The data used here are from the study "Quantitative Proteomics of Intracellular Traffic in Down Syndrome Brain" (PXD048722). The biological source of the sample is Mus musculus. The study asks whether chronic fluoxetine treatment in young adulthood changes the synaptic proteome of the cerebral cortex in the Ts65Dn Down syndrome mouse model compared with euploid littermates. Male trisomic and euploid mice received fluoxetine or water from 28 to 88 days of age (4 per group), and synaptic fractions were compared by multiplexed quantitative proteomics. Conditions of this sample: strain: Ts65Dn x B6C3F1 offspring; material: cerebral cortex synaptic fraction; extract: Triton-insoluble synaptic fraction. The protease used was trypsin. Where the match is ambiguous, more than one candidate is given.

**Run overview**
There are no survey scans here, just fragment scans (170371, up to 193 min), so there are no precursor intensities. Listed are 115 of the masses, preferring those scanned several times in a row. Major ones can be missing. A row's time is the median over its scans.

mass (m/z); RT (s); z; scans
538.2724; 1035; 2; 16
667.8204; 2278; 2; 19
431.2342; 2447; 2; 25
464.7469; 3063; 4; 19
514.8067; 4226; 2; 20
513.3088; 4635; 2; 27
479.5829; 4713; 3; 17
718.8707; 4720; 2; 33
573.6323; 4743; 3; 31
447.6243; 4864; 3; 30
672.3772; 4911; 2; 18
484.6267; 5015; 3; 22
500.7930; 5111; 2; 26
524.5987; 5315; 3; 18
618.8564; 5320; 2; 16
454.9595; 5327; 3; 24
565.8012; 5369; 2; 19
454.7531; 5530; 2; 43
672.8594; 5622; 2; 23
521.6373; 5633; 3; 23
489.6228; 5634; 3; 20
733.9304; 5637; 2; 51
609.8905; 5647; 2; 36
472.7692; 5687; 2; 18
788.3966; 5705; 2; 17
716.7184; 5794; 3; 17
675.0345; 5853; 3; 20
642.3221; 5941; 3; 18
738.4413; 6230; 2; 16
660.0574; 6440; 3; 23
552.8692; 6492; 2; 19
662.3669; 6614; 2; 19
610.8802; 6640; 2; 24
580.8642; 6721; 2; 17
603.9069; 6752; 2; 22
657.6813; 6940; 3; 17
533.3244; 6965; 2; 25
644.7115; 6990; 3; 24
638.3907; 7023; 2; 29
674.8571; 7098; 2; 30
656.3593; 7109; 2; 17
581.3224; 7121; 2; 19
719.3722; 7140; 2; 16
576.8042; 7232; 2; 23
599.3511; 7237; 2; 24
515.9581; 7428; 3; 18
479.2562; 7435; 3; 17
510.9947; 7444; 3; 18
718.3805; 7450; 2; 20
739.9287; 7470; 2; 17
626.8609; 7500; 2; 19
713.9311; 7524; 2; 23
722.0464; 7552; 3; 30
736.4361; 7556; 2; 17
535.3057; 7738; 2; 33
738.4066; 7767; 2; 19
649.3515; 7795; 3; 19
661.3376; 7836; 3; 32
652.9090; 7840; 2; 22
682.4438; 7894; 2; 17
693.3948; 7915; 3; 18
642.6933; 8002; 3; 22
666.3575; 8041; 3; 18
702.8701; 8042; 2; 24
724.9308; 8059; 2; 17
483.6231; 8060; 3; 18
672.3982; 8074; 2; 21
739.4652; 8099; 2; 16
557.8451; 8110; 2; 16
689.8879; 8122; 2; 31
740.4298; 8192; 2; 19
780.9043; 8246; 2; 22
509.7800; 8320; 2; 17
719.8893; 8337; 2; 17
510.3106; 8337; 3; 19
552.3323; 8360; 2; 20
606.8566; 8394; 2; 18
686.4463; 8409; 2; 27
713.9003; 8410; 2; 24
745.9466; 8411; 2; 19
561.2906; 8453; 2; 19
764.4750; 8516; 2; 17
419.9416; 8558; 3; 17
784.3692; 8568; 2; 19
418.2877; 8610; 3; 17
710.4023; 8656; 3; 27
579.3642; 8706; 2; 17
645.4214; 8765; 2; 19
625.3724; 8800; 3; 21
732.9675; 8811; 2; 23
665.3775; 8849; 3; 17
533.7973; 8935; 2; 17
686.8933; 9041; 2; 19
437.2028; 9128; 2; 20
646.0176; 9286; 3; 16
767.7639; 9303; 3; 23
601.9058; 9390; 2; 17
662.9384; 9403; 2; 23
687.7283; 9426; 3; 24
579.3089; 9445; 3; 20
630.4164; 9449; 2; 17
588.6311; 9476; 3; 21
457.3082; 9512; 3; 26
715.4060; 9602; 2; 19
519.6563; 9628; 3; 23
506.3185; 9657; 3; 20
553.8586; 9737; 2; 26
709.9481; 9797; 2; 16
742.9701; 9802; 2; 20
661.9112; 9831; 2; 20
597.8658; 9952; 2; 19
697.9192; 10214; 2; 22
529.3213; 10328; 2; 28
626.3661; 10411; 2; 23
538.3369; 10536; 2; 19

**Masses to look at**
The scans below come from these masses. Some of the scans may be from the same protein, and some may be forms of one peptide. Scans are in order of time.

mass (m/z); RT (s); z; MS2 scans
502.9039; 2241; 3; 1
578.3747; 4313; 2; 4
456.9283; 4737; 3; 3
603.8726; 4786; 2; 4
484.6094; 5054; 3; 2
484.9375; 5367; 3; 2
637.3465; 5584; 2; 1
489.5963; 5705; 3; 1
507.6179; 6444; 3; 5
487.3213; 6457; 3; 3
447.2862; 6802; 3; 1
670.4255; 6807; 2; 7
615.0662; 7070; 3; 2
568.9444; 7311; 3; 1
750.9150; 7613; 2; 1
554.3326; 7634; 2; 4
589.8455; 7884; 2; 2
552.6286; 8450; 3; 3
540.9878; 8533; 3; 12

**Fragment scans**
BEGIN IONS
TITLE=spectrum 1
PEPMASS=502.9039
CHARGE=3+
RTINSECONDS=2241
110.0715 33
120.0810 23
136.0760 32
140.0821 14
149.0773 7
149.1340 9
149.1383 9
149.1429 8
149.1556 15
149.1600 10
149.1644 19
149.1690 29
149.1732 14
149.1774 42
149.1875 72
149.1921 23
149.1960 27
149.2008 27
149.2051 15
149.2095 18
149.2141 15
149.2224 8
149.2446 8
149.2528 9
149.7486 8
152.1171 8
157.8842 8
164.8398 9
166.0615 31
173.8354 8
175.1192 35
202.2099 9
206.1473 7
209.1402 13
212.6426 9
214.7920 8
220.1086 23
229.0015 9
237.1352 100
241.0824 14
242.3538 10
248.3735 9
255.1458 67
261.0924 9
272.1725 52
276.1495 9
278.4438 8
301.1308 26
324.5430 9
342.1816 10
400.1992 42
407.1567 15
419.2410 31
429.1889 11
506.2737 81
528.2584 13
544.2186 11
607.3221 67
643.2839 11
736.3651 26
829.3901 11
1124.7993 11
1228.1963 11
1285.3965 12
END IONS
Annotated peaks: 175.1192 = y1 | 272.1725 = y2 | 419.2410 = y3 | 506.2737 = y4 | 607.3221 = y5 | 736.3651 = y6 | 237.1352 = b2 | 400.1992 = b3 | 528.2584 = b4 | 643.2839 = b5 | 255.1458 = y2-17 | 209.1402 = a2 | 301.1308 = int. HY | 407.1567 = int. YQD | 429.1889 = int. HYQ | 544.2186 = int. HYQD | 110.0715 = H immonium | 120.0810 = F immonium | 136.0760 = Y immonium
ID: VHYQDQETSFPR
Match confidence: 99%
Source protein: Diacylglycerol kinase iota (Dgki, D3YWQ0)

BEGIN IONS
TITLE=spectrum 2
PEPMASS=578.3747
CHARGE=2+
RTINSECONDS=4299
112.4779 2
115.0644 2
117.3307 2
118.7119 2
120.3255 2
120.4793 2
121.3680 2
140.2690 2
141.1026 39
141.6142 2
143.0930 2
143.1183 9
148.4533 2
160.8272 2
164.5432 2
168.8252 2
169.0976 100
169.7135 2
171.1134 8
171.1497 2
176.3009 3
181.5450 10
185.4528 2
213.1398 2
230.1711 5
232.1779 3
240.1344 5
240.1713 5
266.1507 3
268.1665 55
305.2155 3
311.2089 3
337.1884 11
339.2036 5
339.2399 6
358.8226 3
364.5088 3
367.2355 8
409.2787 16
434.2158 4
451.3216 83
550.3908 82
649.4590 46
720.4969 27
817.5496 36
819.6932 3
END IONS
Annotated peaks: 451.3216 = y1 | 550.3908 = y2 | 649.4590 = y3 | 720.4969 = y4 | 817.5496 = y5 | 409.2787 = y5(2+) | 171.1134 = b2 | 268.1665 = b3 | 339.2036 = b4 | 143.1183 = a2 | 240.1713 = a3 | 311.2089 = a4 | 141.1026 = int. AP-28 | 169.0976 = int. AP | 240.1344 = int. APA | 266.1507 = int. PAP | 337.1884 = int. APAP | 367.2355 = int. PAVV | 305.2155 = cleaved tag
ID: VAPAPAVVK(tmtpro)
Match confidence: 99%
Source protein: Large ribosomal subunit protein eL8 (Rpl7a, P12970)

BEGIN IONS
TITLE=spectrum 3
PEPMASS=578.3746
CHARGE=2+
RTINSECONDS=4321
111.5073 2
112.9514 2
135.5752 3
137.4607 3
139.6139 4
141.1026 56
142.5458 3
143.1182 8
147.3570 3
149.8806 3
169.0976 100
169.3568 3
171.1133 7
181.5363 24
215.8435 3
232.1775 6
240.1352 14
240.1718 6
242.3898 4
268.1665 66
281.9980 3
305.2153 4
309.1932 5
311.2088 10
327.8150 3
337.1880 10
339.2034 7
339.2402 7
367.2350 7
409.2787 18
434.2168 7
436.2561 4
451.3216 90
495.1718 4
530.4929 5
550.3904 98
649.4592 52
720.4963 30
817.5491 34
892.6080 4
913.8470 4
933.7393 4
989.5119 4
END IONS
The same precursor as scan 2 and at about the same time. The peaks in common include scan 2's b3, b4, y1, y2, y3, y4, y5 and y5(2+).
Annotated peaks: 451.3216 = y1 | 550.3904 = y2 | 649.4592 = y3 | 720.4963 = y4 | 817.5491 = y5 | 409.2787 = y5(2+) | 171.1133 = b2 | 268.1665 = b3 | 339.2034 = b4 | 436.2561 = b5 | 143.1182 = a2 | 240.1718 = a3 | 311.2088 = a4 | 141.1026 = int. AP-28 | 169.0976 = int. AP | 240.1352 = int. APA | 337.1880 = int. APAP | 367.2350 = int. PAVV | 305.2153 = cleaved tag
ID: VAPAPAVVK(tmtpro)
Match confidence: 99%
Source protein: Large ribosomal subunit protein eL8 (Rpl7a, P12970)

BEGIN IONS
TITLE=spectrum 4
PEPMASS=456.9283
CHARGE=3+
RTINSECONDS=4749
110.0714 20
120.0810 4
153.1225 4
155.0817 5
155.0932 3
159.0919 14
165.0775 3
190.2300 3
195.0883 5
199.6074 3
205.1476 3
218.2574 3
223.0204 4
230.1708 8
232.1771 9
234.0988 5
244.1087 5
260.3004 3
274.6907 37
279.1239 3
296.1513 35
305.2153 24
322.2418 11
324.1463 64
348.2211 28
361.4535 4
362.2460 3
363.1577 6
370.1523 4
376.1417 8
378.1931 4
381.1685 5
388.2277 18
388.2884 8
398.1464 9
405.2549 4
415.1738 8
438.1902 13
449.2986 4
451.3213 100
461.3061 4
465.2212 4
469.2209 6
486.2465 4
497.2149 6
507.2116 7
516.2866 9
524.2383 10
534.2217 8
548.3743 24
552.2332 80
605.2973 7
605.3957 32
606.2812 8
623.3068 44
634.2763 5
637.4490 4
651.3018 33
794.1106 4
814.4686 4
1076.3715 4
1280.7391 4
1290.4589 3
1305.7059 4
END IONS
Annotated peaks: 451.3213 = y1 | 548.3743 = y2 | 274.6907 = y2(2+) | 605.3957 = y3 | 324.1463 = b2 | 381.1685 = b3 | 438.1902 = b4 | 552.2332 = b5 | 651.3018 = b6 | 363.1577 = b3-18 | 534.2217 = b5-18 | 634.2763 = b6-17 | 296.1513 = a2 | 524.2383 = a5 | 623.3068 = a6 | 155.0817 = int. GP | 244.1087 = int. WG | 415.1738 = int. WGGN | 110.0714 = H immonium | 159.0919 = W immonium | 305.2153 = cleaved tag
ID: HWGGNVLGPK(tmtpro)
Match confidence: 99%
Source protein: Large ribosomal subunit protein eL8 (Rpl7a, P12970)

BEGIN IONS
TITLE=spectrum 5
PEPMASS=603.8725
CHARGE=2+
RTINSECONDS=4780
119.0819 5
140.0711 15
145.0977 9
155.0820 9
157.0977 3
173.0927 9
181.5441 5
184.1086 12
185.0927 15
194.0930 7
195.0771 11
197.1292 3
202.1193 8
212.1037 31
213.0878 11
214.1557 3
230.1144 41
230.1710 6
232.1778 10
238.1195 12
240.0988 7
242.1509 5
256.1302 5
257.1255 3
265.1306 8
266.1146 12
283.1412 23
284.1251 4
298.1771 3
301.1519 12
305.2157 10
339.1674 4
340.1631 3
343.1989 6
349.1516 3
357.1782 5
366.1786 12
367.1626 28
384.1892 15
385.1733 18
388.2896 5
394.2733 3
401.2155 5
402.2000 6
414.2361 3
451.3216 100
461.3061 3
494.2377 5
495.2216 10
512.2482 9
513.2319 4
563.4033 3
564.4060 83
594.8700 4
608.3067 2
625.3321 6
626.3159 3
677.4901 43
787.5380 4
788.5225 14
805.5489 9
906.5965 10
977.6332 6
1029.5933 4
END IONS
Annotated peaks: 451.3216 = y1 | 564.4060 = y2 | 677.4901 = y3 | 805.5489 = y4 | 906.5965 = y5 | 977.6332 = y6 | 230.1144 = b2 | 301.1519 = b3 | 402.2000 = b4 | 787.5380 = y4-18 | 788.5225 = y4-17 | 212.1037 = b2-18 | 213.0878 = b2-17 | 283.1412 = b3-18 | 284.1251 = b3-17 | 384.1892 = b4-18 | 385.1733 = b4-17 | 512.2482 = b5-18 | 513.2319 = b5-17 | 625.3321 = b6-18 | 626.3159 = b6-17 | 202.1193 = a2 | 594.8700 = p-18(2+) | 145.0977 = int. TA-28 | 155.0820 = int. TA-18 | 173.0927 = int. TA | 214.1557 = int. QL-28 | 242.1509 = int. QL | 343.1989 = int. TQL | 414.2361 = int. ATQL | 305.2157 = cleaved tag
ID: QTATQLLK(tmtpro)
Match confidence: 99%
Source protein: Large ribosomal subunit protein eL8 (Rpl7a, P12970)

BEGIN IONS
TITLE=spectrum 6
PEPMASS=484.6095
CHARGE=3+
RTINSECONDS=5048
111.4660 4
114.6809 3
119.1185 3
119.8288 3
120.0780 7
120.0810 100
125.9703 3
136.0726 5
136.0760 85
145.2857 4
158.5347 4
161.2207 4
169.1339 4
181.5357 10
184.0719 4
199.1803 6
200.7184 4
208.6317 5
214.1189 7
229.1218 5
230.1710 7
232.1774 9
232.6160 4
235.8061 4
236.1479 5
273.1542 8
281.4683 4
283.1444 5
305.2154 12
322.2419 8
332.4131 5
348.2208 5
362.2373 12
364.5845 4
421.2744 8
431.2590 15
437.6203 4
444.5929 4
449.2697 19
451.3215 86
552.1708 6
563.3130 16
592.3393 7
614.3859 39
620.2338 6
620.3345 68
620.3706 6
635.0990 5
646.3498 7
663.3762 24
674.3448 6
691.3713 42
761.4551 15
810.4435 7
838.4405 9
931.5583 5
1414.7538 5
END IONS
Annotated peaks: 451.3215 = y1 | 614.3859 = y2 | 761.4551 = y3 | 362.2373 = b1 | 449.2697 = b2 | 563.3130 = b3 | 620.3345 = b4 | 691.3713 = b5 | 838.4405 = b6 | 431.2590 = b2-18 | 674.3448 = b5-17 | 421.2744 = a2 | 592.3393 = a4 | 663.3762 = a5 | 810.4435 = a6 | 120.0810 = F immonium | 136.0760 = Y immonium | 305.2154 = cleaved tag
ID: (tmtpro)-GSNGAFYK(tmtpro)
Match confidence: 99%
Source protein: RNA-binding protein FXR2 (Fxr2, Q9WVR4) (or a close relative)

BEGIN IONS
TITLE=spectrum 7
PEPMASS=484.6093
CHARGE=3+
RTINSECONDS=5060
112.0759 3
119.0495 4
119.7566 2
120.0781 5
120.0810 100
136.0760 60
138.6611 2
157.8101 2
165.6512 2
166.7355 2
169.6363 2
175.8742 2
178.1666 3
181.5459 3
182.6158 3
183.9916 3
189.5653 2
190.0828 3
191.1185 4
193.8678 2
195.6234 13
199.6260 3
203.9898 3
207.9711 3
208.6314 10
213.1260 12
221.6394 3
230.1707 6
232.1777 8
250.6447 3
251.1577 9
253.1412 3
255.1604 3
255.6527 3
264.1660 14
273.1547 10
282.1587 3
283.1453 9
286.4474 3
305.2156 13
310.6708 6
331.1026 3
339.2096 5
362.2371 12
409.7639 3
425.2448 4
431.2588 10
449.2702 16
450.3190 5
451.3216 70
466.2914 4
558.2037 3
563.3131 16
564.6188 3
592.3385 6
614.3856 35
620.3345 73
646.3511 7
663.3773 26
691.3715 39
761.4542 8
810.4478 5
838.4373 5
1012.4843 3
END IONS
Same precursor as scan 6 and at about the same time. Recurring here: that scan's b2, b3, b4, b5, b6, y1, y2 and y3.
Annotated peaks: 451.3216 = y1 | 614.3856 = y2 | 761.4542 = y3 | 362.2371 = b1 | 449.2702 = b2 | 563.3131 = b3 | 620.3345 = b4 | 691.3715 = b5 | 838.4373 = b6 | 431.2588 = b2-18 | 592.3385 = a4 | 663.3773 = a5 | 810.4478 = a6 | 120.0810 = F immonium | 136.0760 = Y immonium | 305.2156 = cleaved tag
ID: (tmtpro)-GSNGAFYK(tmtpro)
Match confidence: 99%
Source protein: RNA-binding protein FXR2 (Fxr2, Q9WVR4) (or a close relative)

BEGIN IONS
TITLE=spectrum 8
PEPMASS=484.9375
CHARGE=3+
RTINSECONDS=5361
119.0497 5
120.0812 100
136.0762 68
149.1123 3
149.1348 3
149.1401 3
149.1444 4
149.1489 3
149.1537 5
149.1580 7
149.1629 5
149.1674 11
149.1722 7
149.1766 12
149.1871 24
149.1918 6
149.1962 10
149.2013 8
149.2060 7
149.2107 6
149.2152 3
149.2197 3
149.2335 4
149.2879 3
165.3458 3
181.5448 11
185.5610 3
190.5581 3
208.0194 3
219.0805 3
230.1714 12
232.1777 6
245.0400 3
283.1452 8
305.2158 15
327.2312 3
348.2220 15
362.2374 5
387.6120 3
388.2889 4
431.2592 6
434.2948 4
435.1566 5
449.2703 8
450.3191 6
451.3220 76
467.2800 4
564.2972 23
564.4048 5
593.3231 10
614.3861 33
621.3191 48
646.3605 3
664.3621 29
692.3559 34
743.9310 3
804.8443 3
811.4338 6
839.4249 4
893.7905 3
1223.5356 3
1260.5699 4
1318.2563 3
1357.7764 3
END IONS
Against scan 6, this peptide measures about 0.98 Da heavier. Shared peaks include scan 6's b1, b2, y1 and y2. Shifted by that mass: that scan's b3 to 564.2972, b4 to 621.3191, b5 to 692.3559, b6 to 839.4249.
Annotated peaks: 451.3220 = y1 | 614.3861 = y2 | 362.2374 = b1 | 449.2703 = b2 | 564.2972 = b3 | 621.3191 = b4 | 692.3559 = b5 | 839.4249 = b6 | 434.2948 = y1-17 | 431.2592 = b2-18 | 593.3231 = a4 | 664.3621 = a5 | 811.4338 = a6 | 120.0812 = F immonium | 136.0762 = Y immonium | 305.2158 = cleaved tag
ID: (tmtpro)-GSN(deam)GAFYK(tmtpro)
Match confidence: 99%
Source protein: RNA-binding protein FXR2 (Fxr2, Q9WVR4) (or a close relative)

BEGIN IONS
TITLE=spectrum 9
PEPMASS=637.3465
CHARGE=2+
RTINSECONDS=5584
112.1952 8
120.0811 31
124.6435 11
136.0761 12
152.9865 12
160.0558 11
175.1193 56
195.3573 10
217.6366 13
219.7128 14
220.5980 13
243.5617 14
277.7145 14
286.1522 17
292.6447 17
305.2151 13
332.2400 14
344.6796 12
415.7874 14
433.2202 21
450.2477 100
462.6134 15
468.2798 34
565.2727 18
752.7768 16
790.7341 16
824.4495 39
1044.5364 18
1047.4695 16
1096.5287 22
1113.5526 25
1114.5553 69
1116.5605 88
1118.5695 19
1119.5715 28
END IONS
Annotated peaks: 175.1193 = y1 | 450.2477 = y3 | 565.2727 = y4 | 468.2798 = b1 | 824.4495 = b4 | 286.1522 = y2-17 | 433.2202 = y3-17 | 120.0811 = F immonium | 136.0761 = Y immonium | 305.2151 = cleaved tag
ID: (tmtpro)-YIQDFQR
Match confidence: 25%
Competing matches: (tmtpro)-YLQDFQR 25%
Leucine and isoleucine cannot be told apart here.
Source protein: Nucleolar transcription factor 1 (Ubtf, P25976) (or a close relative), if the peptide is right

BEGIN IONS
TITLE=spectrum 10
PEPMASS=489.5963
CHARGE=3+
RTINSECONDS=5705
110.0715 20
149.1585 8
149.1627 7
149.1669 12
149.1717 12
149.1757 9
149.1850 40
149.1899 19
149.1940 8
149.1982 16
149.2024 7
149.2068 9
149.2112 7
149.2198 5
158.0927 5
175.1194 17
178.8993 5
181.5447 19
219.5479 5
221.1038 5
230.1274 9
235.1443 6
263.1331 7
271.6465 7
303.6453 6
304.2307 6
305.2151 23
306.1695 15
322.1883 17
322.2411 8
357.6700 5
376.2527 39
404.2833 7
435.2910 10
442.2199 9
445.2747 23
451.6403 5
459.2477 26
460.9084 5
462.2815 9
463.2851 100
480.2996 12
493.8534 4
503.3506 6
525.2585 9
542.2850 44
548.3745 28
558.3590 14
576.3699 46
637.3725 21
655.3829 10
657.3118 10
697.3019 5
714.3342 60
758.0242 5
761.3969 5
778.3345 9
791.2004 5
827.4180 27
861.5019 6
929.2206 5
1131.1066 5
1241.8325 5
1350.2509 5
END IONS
Annotated peaks: 175.1194 = y1 | 322.1883 = y2 | 459.2477 = y3 | 230.1274 = y3(2+) | 303.6453 = y4(2+) | 778.3345 = y6 | 376.2527 = b1 | 463.2851 = b2 | 576.3699 = b3 | 861.5019 = b6 | 158.0927 = y1-17 | 442.2199 = y3-17 | 542.2850 = y4-64 | 271.6465 = y4-64(2+) | 657.3118 = y5-64 | 714.3342 = y6-64 | 827.4180 = y7-64 | 445.2747 = b2-18 | 558.3590 = b3-18 | 435.2910 = a2 | 548.3745 = a3 | 110.0715 = H immonium | 305.2151 = cleaved tag
ID: (tmtpro)-ASLLGDM(ox)HFR
Match confidence: 99%
Source protein: RNA-binding protein FXR2 (Fxr2, Q9WVR4)

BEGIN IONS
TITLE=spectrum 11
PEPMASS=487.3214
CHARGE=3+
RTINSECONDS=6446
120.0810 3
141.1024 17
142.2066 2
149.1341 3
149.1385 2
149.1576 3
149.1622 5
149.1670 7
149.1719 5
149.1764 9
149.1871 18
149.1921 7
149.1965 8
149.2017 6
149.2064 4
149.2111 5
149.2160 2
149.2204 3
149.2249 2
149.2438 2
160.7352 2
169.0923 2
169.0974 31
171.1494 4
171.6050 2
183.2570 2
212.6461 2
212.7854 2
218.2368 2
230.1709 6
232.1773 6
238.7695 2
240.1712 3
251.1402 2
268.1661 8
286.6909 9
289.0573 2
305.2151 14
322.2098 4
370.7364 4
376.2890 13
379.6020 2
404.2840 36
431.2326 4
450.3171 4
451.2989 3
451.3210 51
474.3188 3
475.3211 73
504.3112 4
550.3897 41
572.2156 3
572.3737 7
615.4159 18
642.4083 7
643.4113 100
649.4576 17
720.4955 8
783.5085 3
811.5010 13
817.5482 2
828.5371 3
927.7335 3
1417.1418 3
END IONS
Relative to scan 2, the neutral mass is about 304.21 Da heavier. Recurring here: scan 2's y1, y2, y3, y4 and y5. Shifted by that mass: scan 2's b2 to 475.3211, b3 to 572.3737, b4 to 643.4113.
Annotated peaks: 451.3210 = y1 | 550.3897 = y2 | 649.4576 = y3 | 720.4955 = y4 | 817.5482 = y5 | 404.2840 = b1 | 475.3211 = b2 | 572.3737 = b3 | 643.4113 = b4 | 811.5010 = b6 | 376.2890 = a1 | 615.4159 = a4 | 783.5085 = a6 | 141.1024 = int. AP-28 | 169.0974 = int. AP | 268.1661 = int. PAV | 305.2151 = cleaved tag
ID: (tmtpro)-VAPAPAVVK(tmtpro)
Match confidence: 99%
Source protein: Large ribosomal subunit protein eL8 (Rpl7a, P12970)

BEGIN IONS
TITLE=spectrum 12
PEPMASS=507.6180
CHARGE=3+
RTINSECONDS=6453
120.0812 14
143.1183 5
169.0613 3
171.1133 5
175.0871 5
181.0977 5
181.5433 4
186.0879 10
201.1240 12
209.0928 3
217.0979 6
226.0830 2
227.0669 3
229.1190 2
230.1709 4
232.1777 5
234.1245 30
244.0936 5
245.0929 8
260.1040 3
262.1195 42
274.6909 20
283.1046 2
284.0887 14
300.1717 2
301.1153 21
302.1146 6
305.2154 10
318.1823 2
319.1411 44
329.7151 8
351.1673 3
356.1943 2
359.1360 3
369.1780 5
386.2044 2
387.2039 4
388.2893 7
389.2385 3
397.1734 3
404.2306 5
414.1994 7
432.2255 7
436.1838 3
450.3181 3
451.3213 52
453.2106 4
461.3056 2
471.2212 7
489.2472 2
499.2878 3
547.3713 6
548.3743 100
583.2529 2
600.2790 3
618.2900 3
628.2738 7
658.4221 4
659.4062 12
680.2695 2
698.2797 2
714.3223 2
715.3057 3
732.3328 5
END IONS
Annotated peaks: 451.3213 = y1 | 548.3743 = y2 | 274.6909 = y2(2+) | 262.1195 = b2 | 319.1411 = b3 | 432.2255 = b4 | 489.2472 = b5 | 732.3328 = b7 | 658.4221 = y3-18 | 659.4062 = y3-17 | 245.0929 = b2-17 | 302.1146 = b3-17 | 600.2790 = b6-17 | 714.3223 = b7-18 | 715.3057 = b7-17 | 234.1245 = a2 | 404.2306 = a4 | 143.1183 = int. GI-28 | 171.1133 = int. GI | 186.0879 = int. GQ | 201.1240 = int. DI-28 | 229.1190 = int. DI | 244.0936 = int. QD | 301.1153 = int. GQD | 318.1823 = int. FGI | 356.1943 = int. GIGQ | 414.1994 = int. IGQD | 120.0812 = F immonium | 305.2154 = cleaved tag
ID: NFGIGQDIQPK(tmtpro)
Match confidence: 99%
Source protein: Large ribosomal subunit protein eL8 (Rpl7a, P12970)

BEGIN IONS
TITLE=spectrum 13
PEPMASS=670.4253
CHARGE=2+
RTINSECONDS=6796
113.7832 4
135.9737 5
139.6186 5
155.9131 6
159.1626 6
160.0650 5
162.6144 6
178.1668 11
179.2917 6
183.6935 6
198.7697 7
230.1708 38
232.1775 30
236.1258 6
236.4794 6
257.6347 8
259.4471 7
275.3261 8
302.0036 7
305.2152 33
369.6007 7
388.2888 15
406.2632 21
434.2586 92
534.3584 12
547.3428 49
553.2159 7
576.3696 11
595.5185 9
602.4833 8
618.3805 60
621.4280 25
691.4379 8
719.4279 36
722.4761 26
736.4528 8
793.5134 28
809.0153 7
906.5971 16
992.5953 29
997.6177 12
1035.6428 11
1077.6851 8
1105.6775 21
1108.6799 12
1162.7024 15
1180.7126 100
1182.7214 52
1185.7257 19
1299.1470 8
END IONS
Annotated peaks: 621.4280 = y3 | 722.4761 = y4 | 793.5134 = y5 | 906.5971 = y6 | 434.2586 = b1 | 547.3428 = b2 | 618.3805 = b3 | 719.4279 = b4 | 576.3696 = b5(2+) | 406.2632 = a1 | 691.4379 = a4 | 305.2152 = cleaved tag
ID: (tmtpro)-ELATK(tmtpro)LG
Match confidence: 95%
Source protein: Large ribosomal subunit protein eL8 (Rpl7a, P12970)

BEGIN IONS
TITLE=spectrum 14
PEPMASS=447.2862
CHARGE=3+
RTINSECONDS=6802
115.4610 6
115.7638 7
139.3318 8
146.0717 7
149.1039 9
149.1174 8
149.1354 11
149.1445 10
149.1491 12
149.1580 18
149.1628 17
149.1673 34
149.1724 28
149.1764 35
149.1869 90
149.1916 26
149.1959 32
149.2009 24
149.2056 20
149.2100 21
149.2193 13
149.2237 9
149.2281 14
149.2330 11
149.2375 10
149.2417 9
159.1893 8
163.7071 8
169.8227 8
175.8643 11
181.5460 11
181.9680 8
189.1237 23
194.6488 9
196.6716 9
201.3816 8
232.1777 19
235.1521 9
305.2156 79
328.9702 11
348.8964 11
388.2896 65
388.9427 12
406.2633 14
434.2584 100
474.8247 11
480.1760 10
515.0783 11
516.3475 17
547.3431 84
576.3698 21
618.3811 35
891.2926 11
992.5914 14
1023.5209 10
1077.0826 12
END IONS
The same neutral mass as scan 13, in a different charge state and at about the same time. The peaks in common include that scan's b1, b2, b3 and b5(2+).
Annotated peaks: 189.1237 = y2 | 434.2584 = b1 | 547.3431 = b2 | 618.3811 = b3 | 576.3698 = b5(2+) | 406.2633 = a1 | 305.2156 = cleaved tag
ID: (tmtpro)-ELATK(tmtpro)LG
Match confidence: 80%
Source protein: Large ribosomal subunit protein eL8 (Rpl7a, P12970), if the peptide is right

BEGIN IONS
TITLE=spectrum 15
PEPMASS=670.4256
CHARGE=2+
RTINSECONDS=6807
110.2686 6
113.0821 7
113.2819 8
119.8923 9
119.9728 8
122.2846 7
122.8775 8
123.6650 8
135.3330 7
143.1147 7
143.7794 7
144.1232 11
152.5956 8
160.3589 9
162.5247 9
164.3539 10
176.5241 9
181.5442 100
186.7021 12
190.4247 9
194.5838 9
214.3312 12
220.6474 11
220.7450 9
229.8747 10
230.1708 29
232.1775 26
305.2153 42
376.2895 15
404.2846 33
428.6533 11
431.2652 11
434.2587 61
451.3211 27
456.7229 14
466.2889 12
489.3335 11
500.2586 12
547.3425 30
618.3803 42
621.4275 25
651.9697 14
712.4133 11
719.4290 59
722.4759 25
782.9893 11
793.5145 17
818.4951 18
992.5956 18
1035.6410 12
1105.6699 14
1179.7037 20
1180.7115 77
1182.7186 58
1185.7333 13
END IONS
The same precursor as scan 13 and at about the same time. Recurring here: that scan's b1, b2, b3, b4, y3, y4 and y5.
Annotated peaks: 621.4275 = y3 | 722.4759 = y4 | 793.5145 = y5 | 434.2587 = b1 | 547.3425 = b2 | 618.3803 = b3 | 719.4290 = b4 | 305.2153 = cleaved tag
ID: (tmtpro)-ELATK(tmtpro)LG
Match confidence: 75%
Source protein: Large ribosomal subunit protein eL8 (Rpl7a, P12970), if the peptide is right

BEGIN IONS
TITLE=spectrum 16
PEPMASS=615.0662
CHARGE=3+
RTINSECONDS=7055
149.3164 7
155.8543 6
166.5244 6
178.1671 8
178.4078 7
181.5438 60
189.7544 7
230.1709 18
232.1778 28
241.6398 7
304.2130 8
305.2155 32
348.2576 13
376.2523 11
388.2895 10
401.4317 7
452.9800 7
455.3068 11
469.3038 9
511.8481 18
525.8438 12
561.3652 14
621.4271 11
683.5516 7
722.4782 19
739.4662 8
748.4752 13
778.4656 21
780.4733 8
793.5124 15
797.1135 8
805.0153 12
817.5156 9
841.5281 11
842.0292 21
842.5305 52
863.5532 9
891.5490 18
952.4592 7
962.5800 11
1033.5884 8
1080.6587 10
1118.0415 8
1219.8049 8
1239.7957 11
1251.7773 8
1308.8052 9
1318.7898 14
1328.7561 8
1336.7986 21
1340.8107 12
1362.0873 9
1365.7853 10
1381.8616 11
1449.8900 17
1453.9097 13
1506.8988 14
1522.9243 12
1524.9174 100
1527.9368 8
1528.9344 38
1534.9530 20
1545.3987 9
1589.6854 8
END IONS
Against scan 13, this peptide measures about 503.34 Da heavier. Shared peaks include that scan's y3, y4 and y5.
Annotated peaks: 621.4271 = y3 | 722.4782 = y4 | 793.5124 = y5 | 376.2523 = b1 | 469.3038 = b3(2+) | 525.8438 = b4(2+) | 561.3652 = b5(2+) | 348.2576 = a1 | 305.2155 = cleaved tag
ID: (tmtpro)-AK(tmtpro)ELATK(tmtpro)LG
Match confidence: 90%
Source protein: Large ribosomal subunit protein eL8 (Rpl7a, P12970)

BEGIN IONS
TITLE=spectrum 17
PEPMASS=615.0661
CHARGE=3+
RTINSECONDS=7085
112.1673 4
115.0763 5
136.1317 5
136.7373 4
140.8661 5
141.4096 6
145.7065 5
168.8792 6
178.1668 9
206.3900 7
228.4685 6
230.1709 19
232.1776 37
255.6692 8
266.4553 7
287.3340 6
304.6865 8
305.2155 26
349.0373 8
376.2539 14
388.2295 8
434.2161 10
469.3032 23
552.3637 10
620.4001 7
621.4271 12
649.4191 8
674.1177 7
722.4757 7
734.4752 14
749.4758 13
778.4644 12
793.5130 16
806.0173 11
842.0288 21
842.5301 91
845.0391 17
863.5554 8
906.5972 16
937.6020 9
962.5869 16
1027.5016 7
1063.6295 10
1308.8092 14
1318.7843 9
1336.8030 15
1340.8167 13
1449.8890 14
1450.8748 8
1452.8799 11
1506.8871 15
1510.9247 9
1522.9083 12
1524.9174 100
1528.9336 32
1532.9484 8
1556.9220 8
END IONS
Same precursor as scan 16 and at about the same time. The peaks in common include that scan's b1, b3(2+), y3, y4 and y5.
Annotated peaks: 621.4271 = y3 | 722.4757 = y4 | 793.5130 = y5 | 906.5972 = y6 | 734.4752 = y8(2+) | 376.2539 = b1 | 937.6020 = b3 | 469.3032 = b3(2+) | 552.3637 = b5-18(2+) | 305.2155 = cleaved tag
ID: (tmtpro)-AK(tmtpro)ELATK(tmtpro)LG
Match confidence: 90%
Source protein: Large ribosomal subunit protein eL8 (Rpl7a, P12970)

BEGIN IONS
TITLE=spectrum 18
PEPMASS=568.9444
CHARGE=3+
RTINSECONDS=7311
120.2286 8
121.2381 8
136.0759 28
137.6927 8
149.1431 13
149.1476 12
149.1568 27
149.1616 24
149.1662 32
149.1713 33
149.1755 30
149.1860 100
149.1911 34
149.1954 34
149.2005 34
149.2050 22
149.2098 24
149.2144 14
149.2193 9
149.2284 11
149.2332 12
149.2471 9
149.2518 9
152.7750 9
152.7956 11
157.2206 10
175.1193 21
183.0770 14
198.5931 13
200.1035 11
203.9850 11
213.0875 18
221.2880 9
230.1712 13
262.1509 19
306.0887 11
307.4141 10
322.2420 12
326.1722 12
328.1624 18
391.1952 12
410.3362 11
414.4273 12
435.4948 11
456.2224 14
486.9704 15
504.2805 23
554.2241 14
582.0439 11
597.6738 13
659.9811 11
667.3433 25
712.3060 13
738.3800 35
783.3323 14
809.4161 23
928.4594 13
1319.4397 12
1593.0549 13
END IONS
Annotated peaks: 175.1193 = y1 | 262.1509 = y2 | 391.1952 = y3 | 504.2805 = y4 | 667.3433 = y5 | 738.3800 = y6 | 809.4161 = y7 | 200.1035 = b2 | 328.1624 = b3 | 456.2224 = b5 | 783.3323 = b8 | 183.0770 = b2-17 | 554.2241 = b6-17 | 326.1722 = int. PDL | 136.0759 = Y immonium
ID: AQQAGDPDLAAYLESR
Match confidence: 99%
Source protein: Diacylglycerol kinase iota (Dgki, D3YWQ0)

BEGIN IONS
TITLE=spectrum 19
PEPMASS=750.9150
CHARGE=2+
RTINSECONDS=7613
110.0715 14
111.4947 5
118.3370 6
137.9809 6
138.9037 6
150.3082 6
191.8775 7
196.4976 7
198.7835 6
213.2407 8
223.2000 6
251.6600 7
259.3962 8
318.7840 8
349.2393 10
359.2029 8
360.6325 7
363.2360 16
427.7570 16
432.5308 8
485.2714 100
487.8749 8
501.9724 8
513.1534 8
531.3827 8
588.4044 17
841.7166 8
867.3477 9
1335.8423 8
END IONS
Annotated peaks: 531.3827 = b2 | 588.4044 = b3 | 427.7570 = b5(2+) | 485.2714 = b6(2+) | 110.0715 = H immonium
ID: (tmtpro)-IIGHEDLETAV
Match confidence: 90%
Source protein: Diacylglycerol kinase iota (Dgki, D3YWQ0)

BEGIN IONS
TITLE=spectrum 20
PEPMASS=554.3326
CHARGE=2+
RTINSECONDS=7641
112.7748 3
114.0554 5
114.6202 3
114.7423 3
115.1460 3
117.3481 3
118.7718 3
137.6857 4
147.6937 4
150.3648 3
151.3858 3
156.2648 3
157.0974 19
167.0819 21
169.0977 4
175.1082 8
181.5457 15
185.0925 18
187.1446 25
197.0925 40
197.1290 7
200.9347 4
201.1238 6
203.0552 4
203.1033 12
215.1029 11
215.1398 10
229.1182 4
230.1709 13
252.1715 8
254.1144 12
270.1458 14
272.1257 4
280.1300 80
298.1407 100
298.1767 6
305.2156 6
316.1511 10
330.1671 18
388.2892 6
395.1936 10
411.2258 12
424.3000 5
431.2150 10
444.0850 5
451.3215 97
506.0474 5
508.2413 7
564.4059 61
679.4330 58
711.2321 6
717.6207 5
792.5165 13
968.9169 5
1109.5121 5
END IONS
Annotated peaks: 451.3215 = y1 | 564.4059 = y2 | 679.4330 = y3 | 792.5165 = y4 | 114.0554 = b1 | 215.1029 = b2 | 316.1511 = b3 | 197.0925 = b2-18 | 298.1407 = b3-18 | 411.2258 = b4-18 | 175.1082 = int. TT-28 | 185.0925 = int. TT-18 | 187.1446 = int. TL-28 | 197.1290 = int. TL-18 | 201.1238 = int. LD-28 | 203.1033 = int. TT | 215.1398 = int. TL | 229.1182 = int. LD | 330.1671 = int. TLD | 431.2150 = int. TTLD | 305.2156 = cleaved tag
ID: (ac)-ATTLDLK(tmtpro)
Match confidence: 99%
Source protein: Coiled-coil domain-containing protein 9 (Ccdc9, Q8VC31)

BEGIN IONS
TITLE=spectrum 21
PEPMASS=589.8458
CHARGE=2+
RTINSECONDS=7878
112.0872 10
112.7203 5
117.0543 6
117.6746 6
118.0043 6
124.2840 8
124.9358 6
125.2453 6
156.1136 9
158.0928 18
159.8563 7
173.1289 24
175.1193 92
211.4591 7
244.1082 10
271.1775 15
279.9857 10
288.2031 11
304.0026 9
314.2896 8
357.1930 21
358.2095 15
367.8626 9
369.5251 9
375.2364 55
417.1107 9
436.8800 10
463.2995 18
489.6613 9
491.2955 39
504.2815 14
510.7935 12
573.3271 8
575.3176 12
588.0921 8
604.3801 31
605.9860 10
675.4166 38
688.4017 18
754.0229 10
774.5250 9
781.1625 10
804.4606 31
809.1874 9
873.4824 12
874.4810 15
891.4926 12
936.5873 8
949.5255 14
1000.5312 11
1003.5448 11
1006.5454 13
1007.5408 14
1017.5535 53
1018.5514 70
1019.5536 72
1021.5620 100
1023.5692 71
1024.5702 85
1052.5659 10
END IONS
Annotated peaks: 175.1193 = y1 | 288.2031 = y2 | 375.2364 = y3 | 504.2815 = y4 | 575.3176 = y5 | 688.4017 = y6 | 491.2955 = b1 | 604.3801 = b2 | 675.4166 = b3 | 804.4606 = b4 | 891.4926 = b5 | 158.0928 = y1-17 | 271.1775 = y2-17 | 358.2095 = y3-17 | 873.4824 = b5-18 | 463.2995 = a1 | 112.0872 = R-17 immonium
ID: (tmtpro)-WLAESIR
Match confidence: 99%
Source protein: Thiosulfate sulfurtransferase (Tst, P52196)

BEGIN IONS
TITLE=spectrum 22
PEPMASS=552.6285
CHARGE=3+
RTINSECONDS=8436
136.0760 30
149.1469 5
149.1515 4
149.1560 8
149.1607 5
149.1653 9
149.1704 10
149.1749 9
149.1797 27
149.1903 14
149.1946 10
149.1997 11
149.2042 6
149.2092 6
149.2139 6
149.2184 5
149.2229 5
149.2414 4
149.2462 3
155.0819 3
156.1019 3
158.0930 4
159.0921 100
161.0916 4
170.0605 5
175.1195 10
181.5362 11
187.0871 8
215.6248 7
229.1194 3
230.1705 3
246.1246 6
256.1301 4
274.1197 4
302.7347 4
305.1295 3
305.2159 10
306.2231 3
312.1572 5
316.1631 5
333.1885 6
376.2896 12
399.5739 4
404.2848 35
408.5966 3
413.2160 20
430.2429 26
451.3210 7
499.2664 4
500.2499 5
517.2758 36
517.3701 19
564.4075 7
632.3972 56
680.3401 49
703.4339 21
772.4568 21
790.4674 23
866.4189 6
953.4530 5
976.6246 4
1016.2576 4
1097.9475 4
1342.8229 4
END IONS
Annotated peaks: 175.1195 = y1 | 333.1885 = y3 | 430.2429 = y4 | 215.6248 = y4(2+) | 517.2758 = y5 | 680.3401 = y6 | 866.4189 = y7 | 953.4530 = y8 | 404.2848 = b1 | 517.3701 = b2 | 632.3972 = b3 | 703.4339 = b4 | 790.4674 = b5 | 158.0930 = y1-17 | 316.1631 = y3-17 | 413.2160 = y4-17 | 499.2664 = y5-18 | 500.2499 = y5-17 | 772.4568 = b5-18 | 376.2896 = a1 | 155.0819 = int. PG | 229.1194 = int. LD | 246.1246 = int. SW-28 | 256.1301 = int. PGT | 274.1197 = int. SW | 136.0760 = Y immonium | 159.0921 = W immonium | 305.2159 = cleaved tag
ID: (tmtpro)-VLDASWYSPGTR
Match confidence: 99%
Source protein: Thiosulfate sulfurtransferase (Tst, P52196)

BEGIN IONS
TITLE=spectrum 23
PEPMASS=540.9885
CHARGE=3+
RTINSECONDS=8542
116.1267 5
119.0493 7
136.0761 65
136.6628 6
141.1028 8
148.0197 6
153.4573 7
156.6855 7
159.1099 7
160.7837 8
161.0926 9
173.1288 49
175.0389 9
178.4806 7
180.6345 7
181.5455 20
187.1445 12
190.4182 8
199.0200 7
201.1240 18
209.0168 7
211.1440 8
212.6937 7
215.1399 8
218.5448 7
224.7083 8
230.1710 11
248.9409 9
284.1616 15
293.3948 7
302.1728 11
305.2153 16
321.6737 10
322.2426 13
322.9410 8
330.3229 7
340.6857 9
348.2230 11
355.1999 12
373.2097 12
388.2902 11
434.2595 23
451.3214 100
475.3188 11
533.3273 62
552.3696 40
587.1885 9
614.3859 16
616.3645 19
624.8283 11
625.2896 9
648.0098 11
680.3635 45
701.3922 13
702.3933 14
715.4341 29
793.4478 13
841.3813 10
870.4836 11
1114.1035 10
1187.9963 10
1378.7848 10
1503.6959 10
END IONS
Annotated peaks: 451.3214 = y1 | 614.3859 = y2 | 715.4341 = y3 | 434.2595 = b1 | 533.3273 = b2 | 680.3635 = b3 | 793.4478 = b4 | 616.3645 = b3-64 | 136.0761 = Y immonium | 305.2153 = cleaved tag
ID: (tmtpro)-EVM(ox)LLTYK(tmtpro)
Match confidence: 99%
Source protein: Diacylglycerol kinase iota (Dgki, D3YWQ0)

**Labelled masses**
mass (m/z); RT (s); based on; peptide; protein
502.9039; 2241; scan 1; VHYQDQETSFPR; Dgki
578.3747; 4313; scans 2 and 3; VAPAPAVVK(tmtpro); Rpl7a
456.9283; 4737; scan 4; HWGGNVLGPK(tmtpro); Rpl7a
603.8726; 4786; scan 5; QTATQLLK(tmtpro); Rpl7a
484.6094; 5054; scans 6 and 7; (tmtpro)-GSNGAFYK(tmtpro); Fxr2 (or a close relative)
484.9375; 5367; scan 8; (tmtpro)-GSN(deam)GAFYK(tmtpro); Fxr2 (or a close relative)
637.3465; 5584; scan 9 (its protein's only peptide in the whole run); (tmtpro)-YIQDFQR (only a guess); Ubtf (or a close relative), if the peptide is right (rests on one peptide)
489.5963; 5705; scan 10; (tmtpro)-ASLLGDM(ox)HFR; Fxr2
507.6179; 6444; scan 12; NFGIGQDIQPK(tmtpro); Rpl7a
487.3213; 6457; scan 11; (tmtpro)-VAPAPAVVK(tmtpro); Rpl7a
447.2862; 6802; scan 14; (tmtpro)-ELATK(tmtpro)LG (uncertain); Rpl7a, if the peptide is right
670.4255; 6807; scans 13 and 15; (tmtpro)-ELATK(tmtpro)LG; Rpl7a
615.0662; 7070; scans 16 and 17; (tmtpro)-AK(tmtpro)ELATK(tmtpro)LG; Rpl7a
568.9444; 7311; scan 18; AQQAGDPDLAAYLESR; Dgki
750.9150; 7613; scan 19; (tmtpro)-IIGHEDLETAV; Dgki
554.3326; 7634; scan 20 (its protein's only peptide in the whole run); (ac)-ATTLDLK(tmtpro); Ccdc9 (rests on one peptide)
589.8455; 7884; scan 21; (tmtpro)-WLAESIR; Tst
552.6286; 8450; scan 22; (tmtpro)-VLDASWYSPGTR; Tst
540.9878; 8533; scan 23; (tmtpro)-EVM(ox)LLTYK(tmtpro); Dgki

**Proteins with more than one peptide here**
- Scans 1, 18, 19 and 23: 4 peptides of Diacylglycerol kinase iota (Dgki, D3YWQ0). These scans cover residues 661-668, 783-794, 1020-1035 and 1040-1050 of its 1050 residues.
- Scans 2, 3, 4, 5, 11, 12, 13, 16 and 17: 6 peptides of Large ribosomal subunit protein eL8 (Rpl7a, P12970). These scans cover residues 12-20, 38-48, 90-97, 236-245 and 258-266 of its 266 residues. Scans 14 and 15 may belong here too.
- Scans 6, 7, 8 and 10: 2 peptides of RNA-binding protein FXR2 (Fxr2, Q9WVR4). These scans cover residues 20-27 and 191-200 of its 673 residues. 1 of the peptides could also come from a close relative.
- Scans 21 and 22: 2 peptides of Thiosulfate sulfurtransferase (Tst, P52196). These scans cover residues 15-21 and 31-42 of its 297 residues.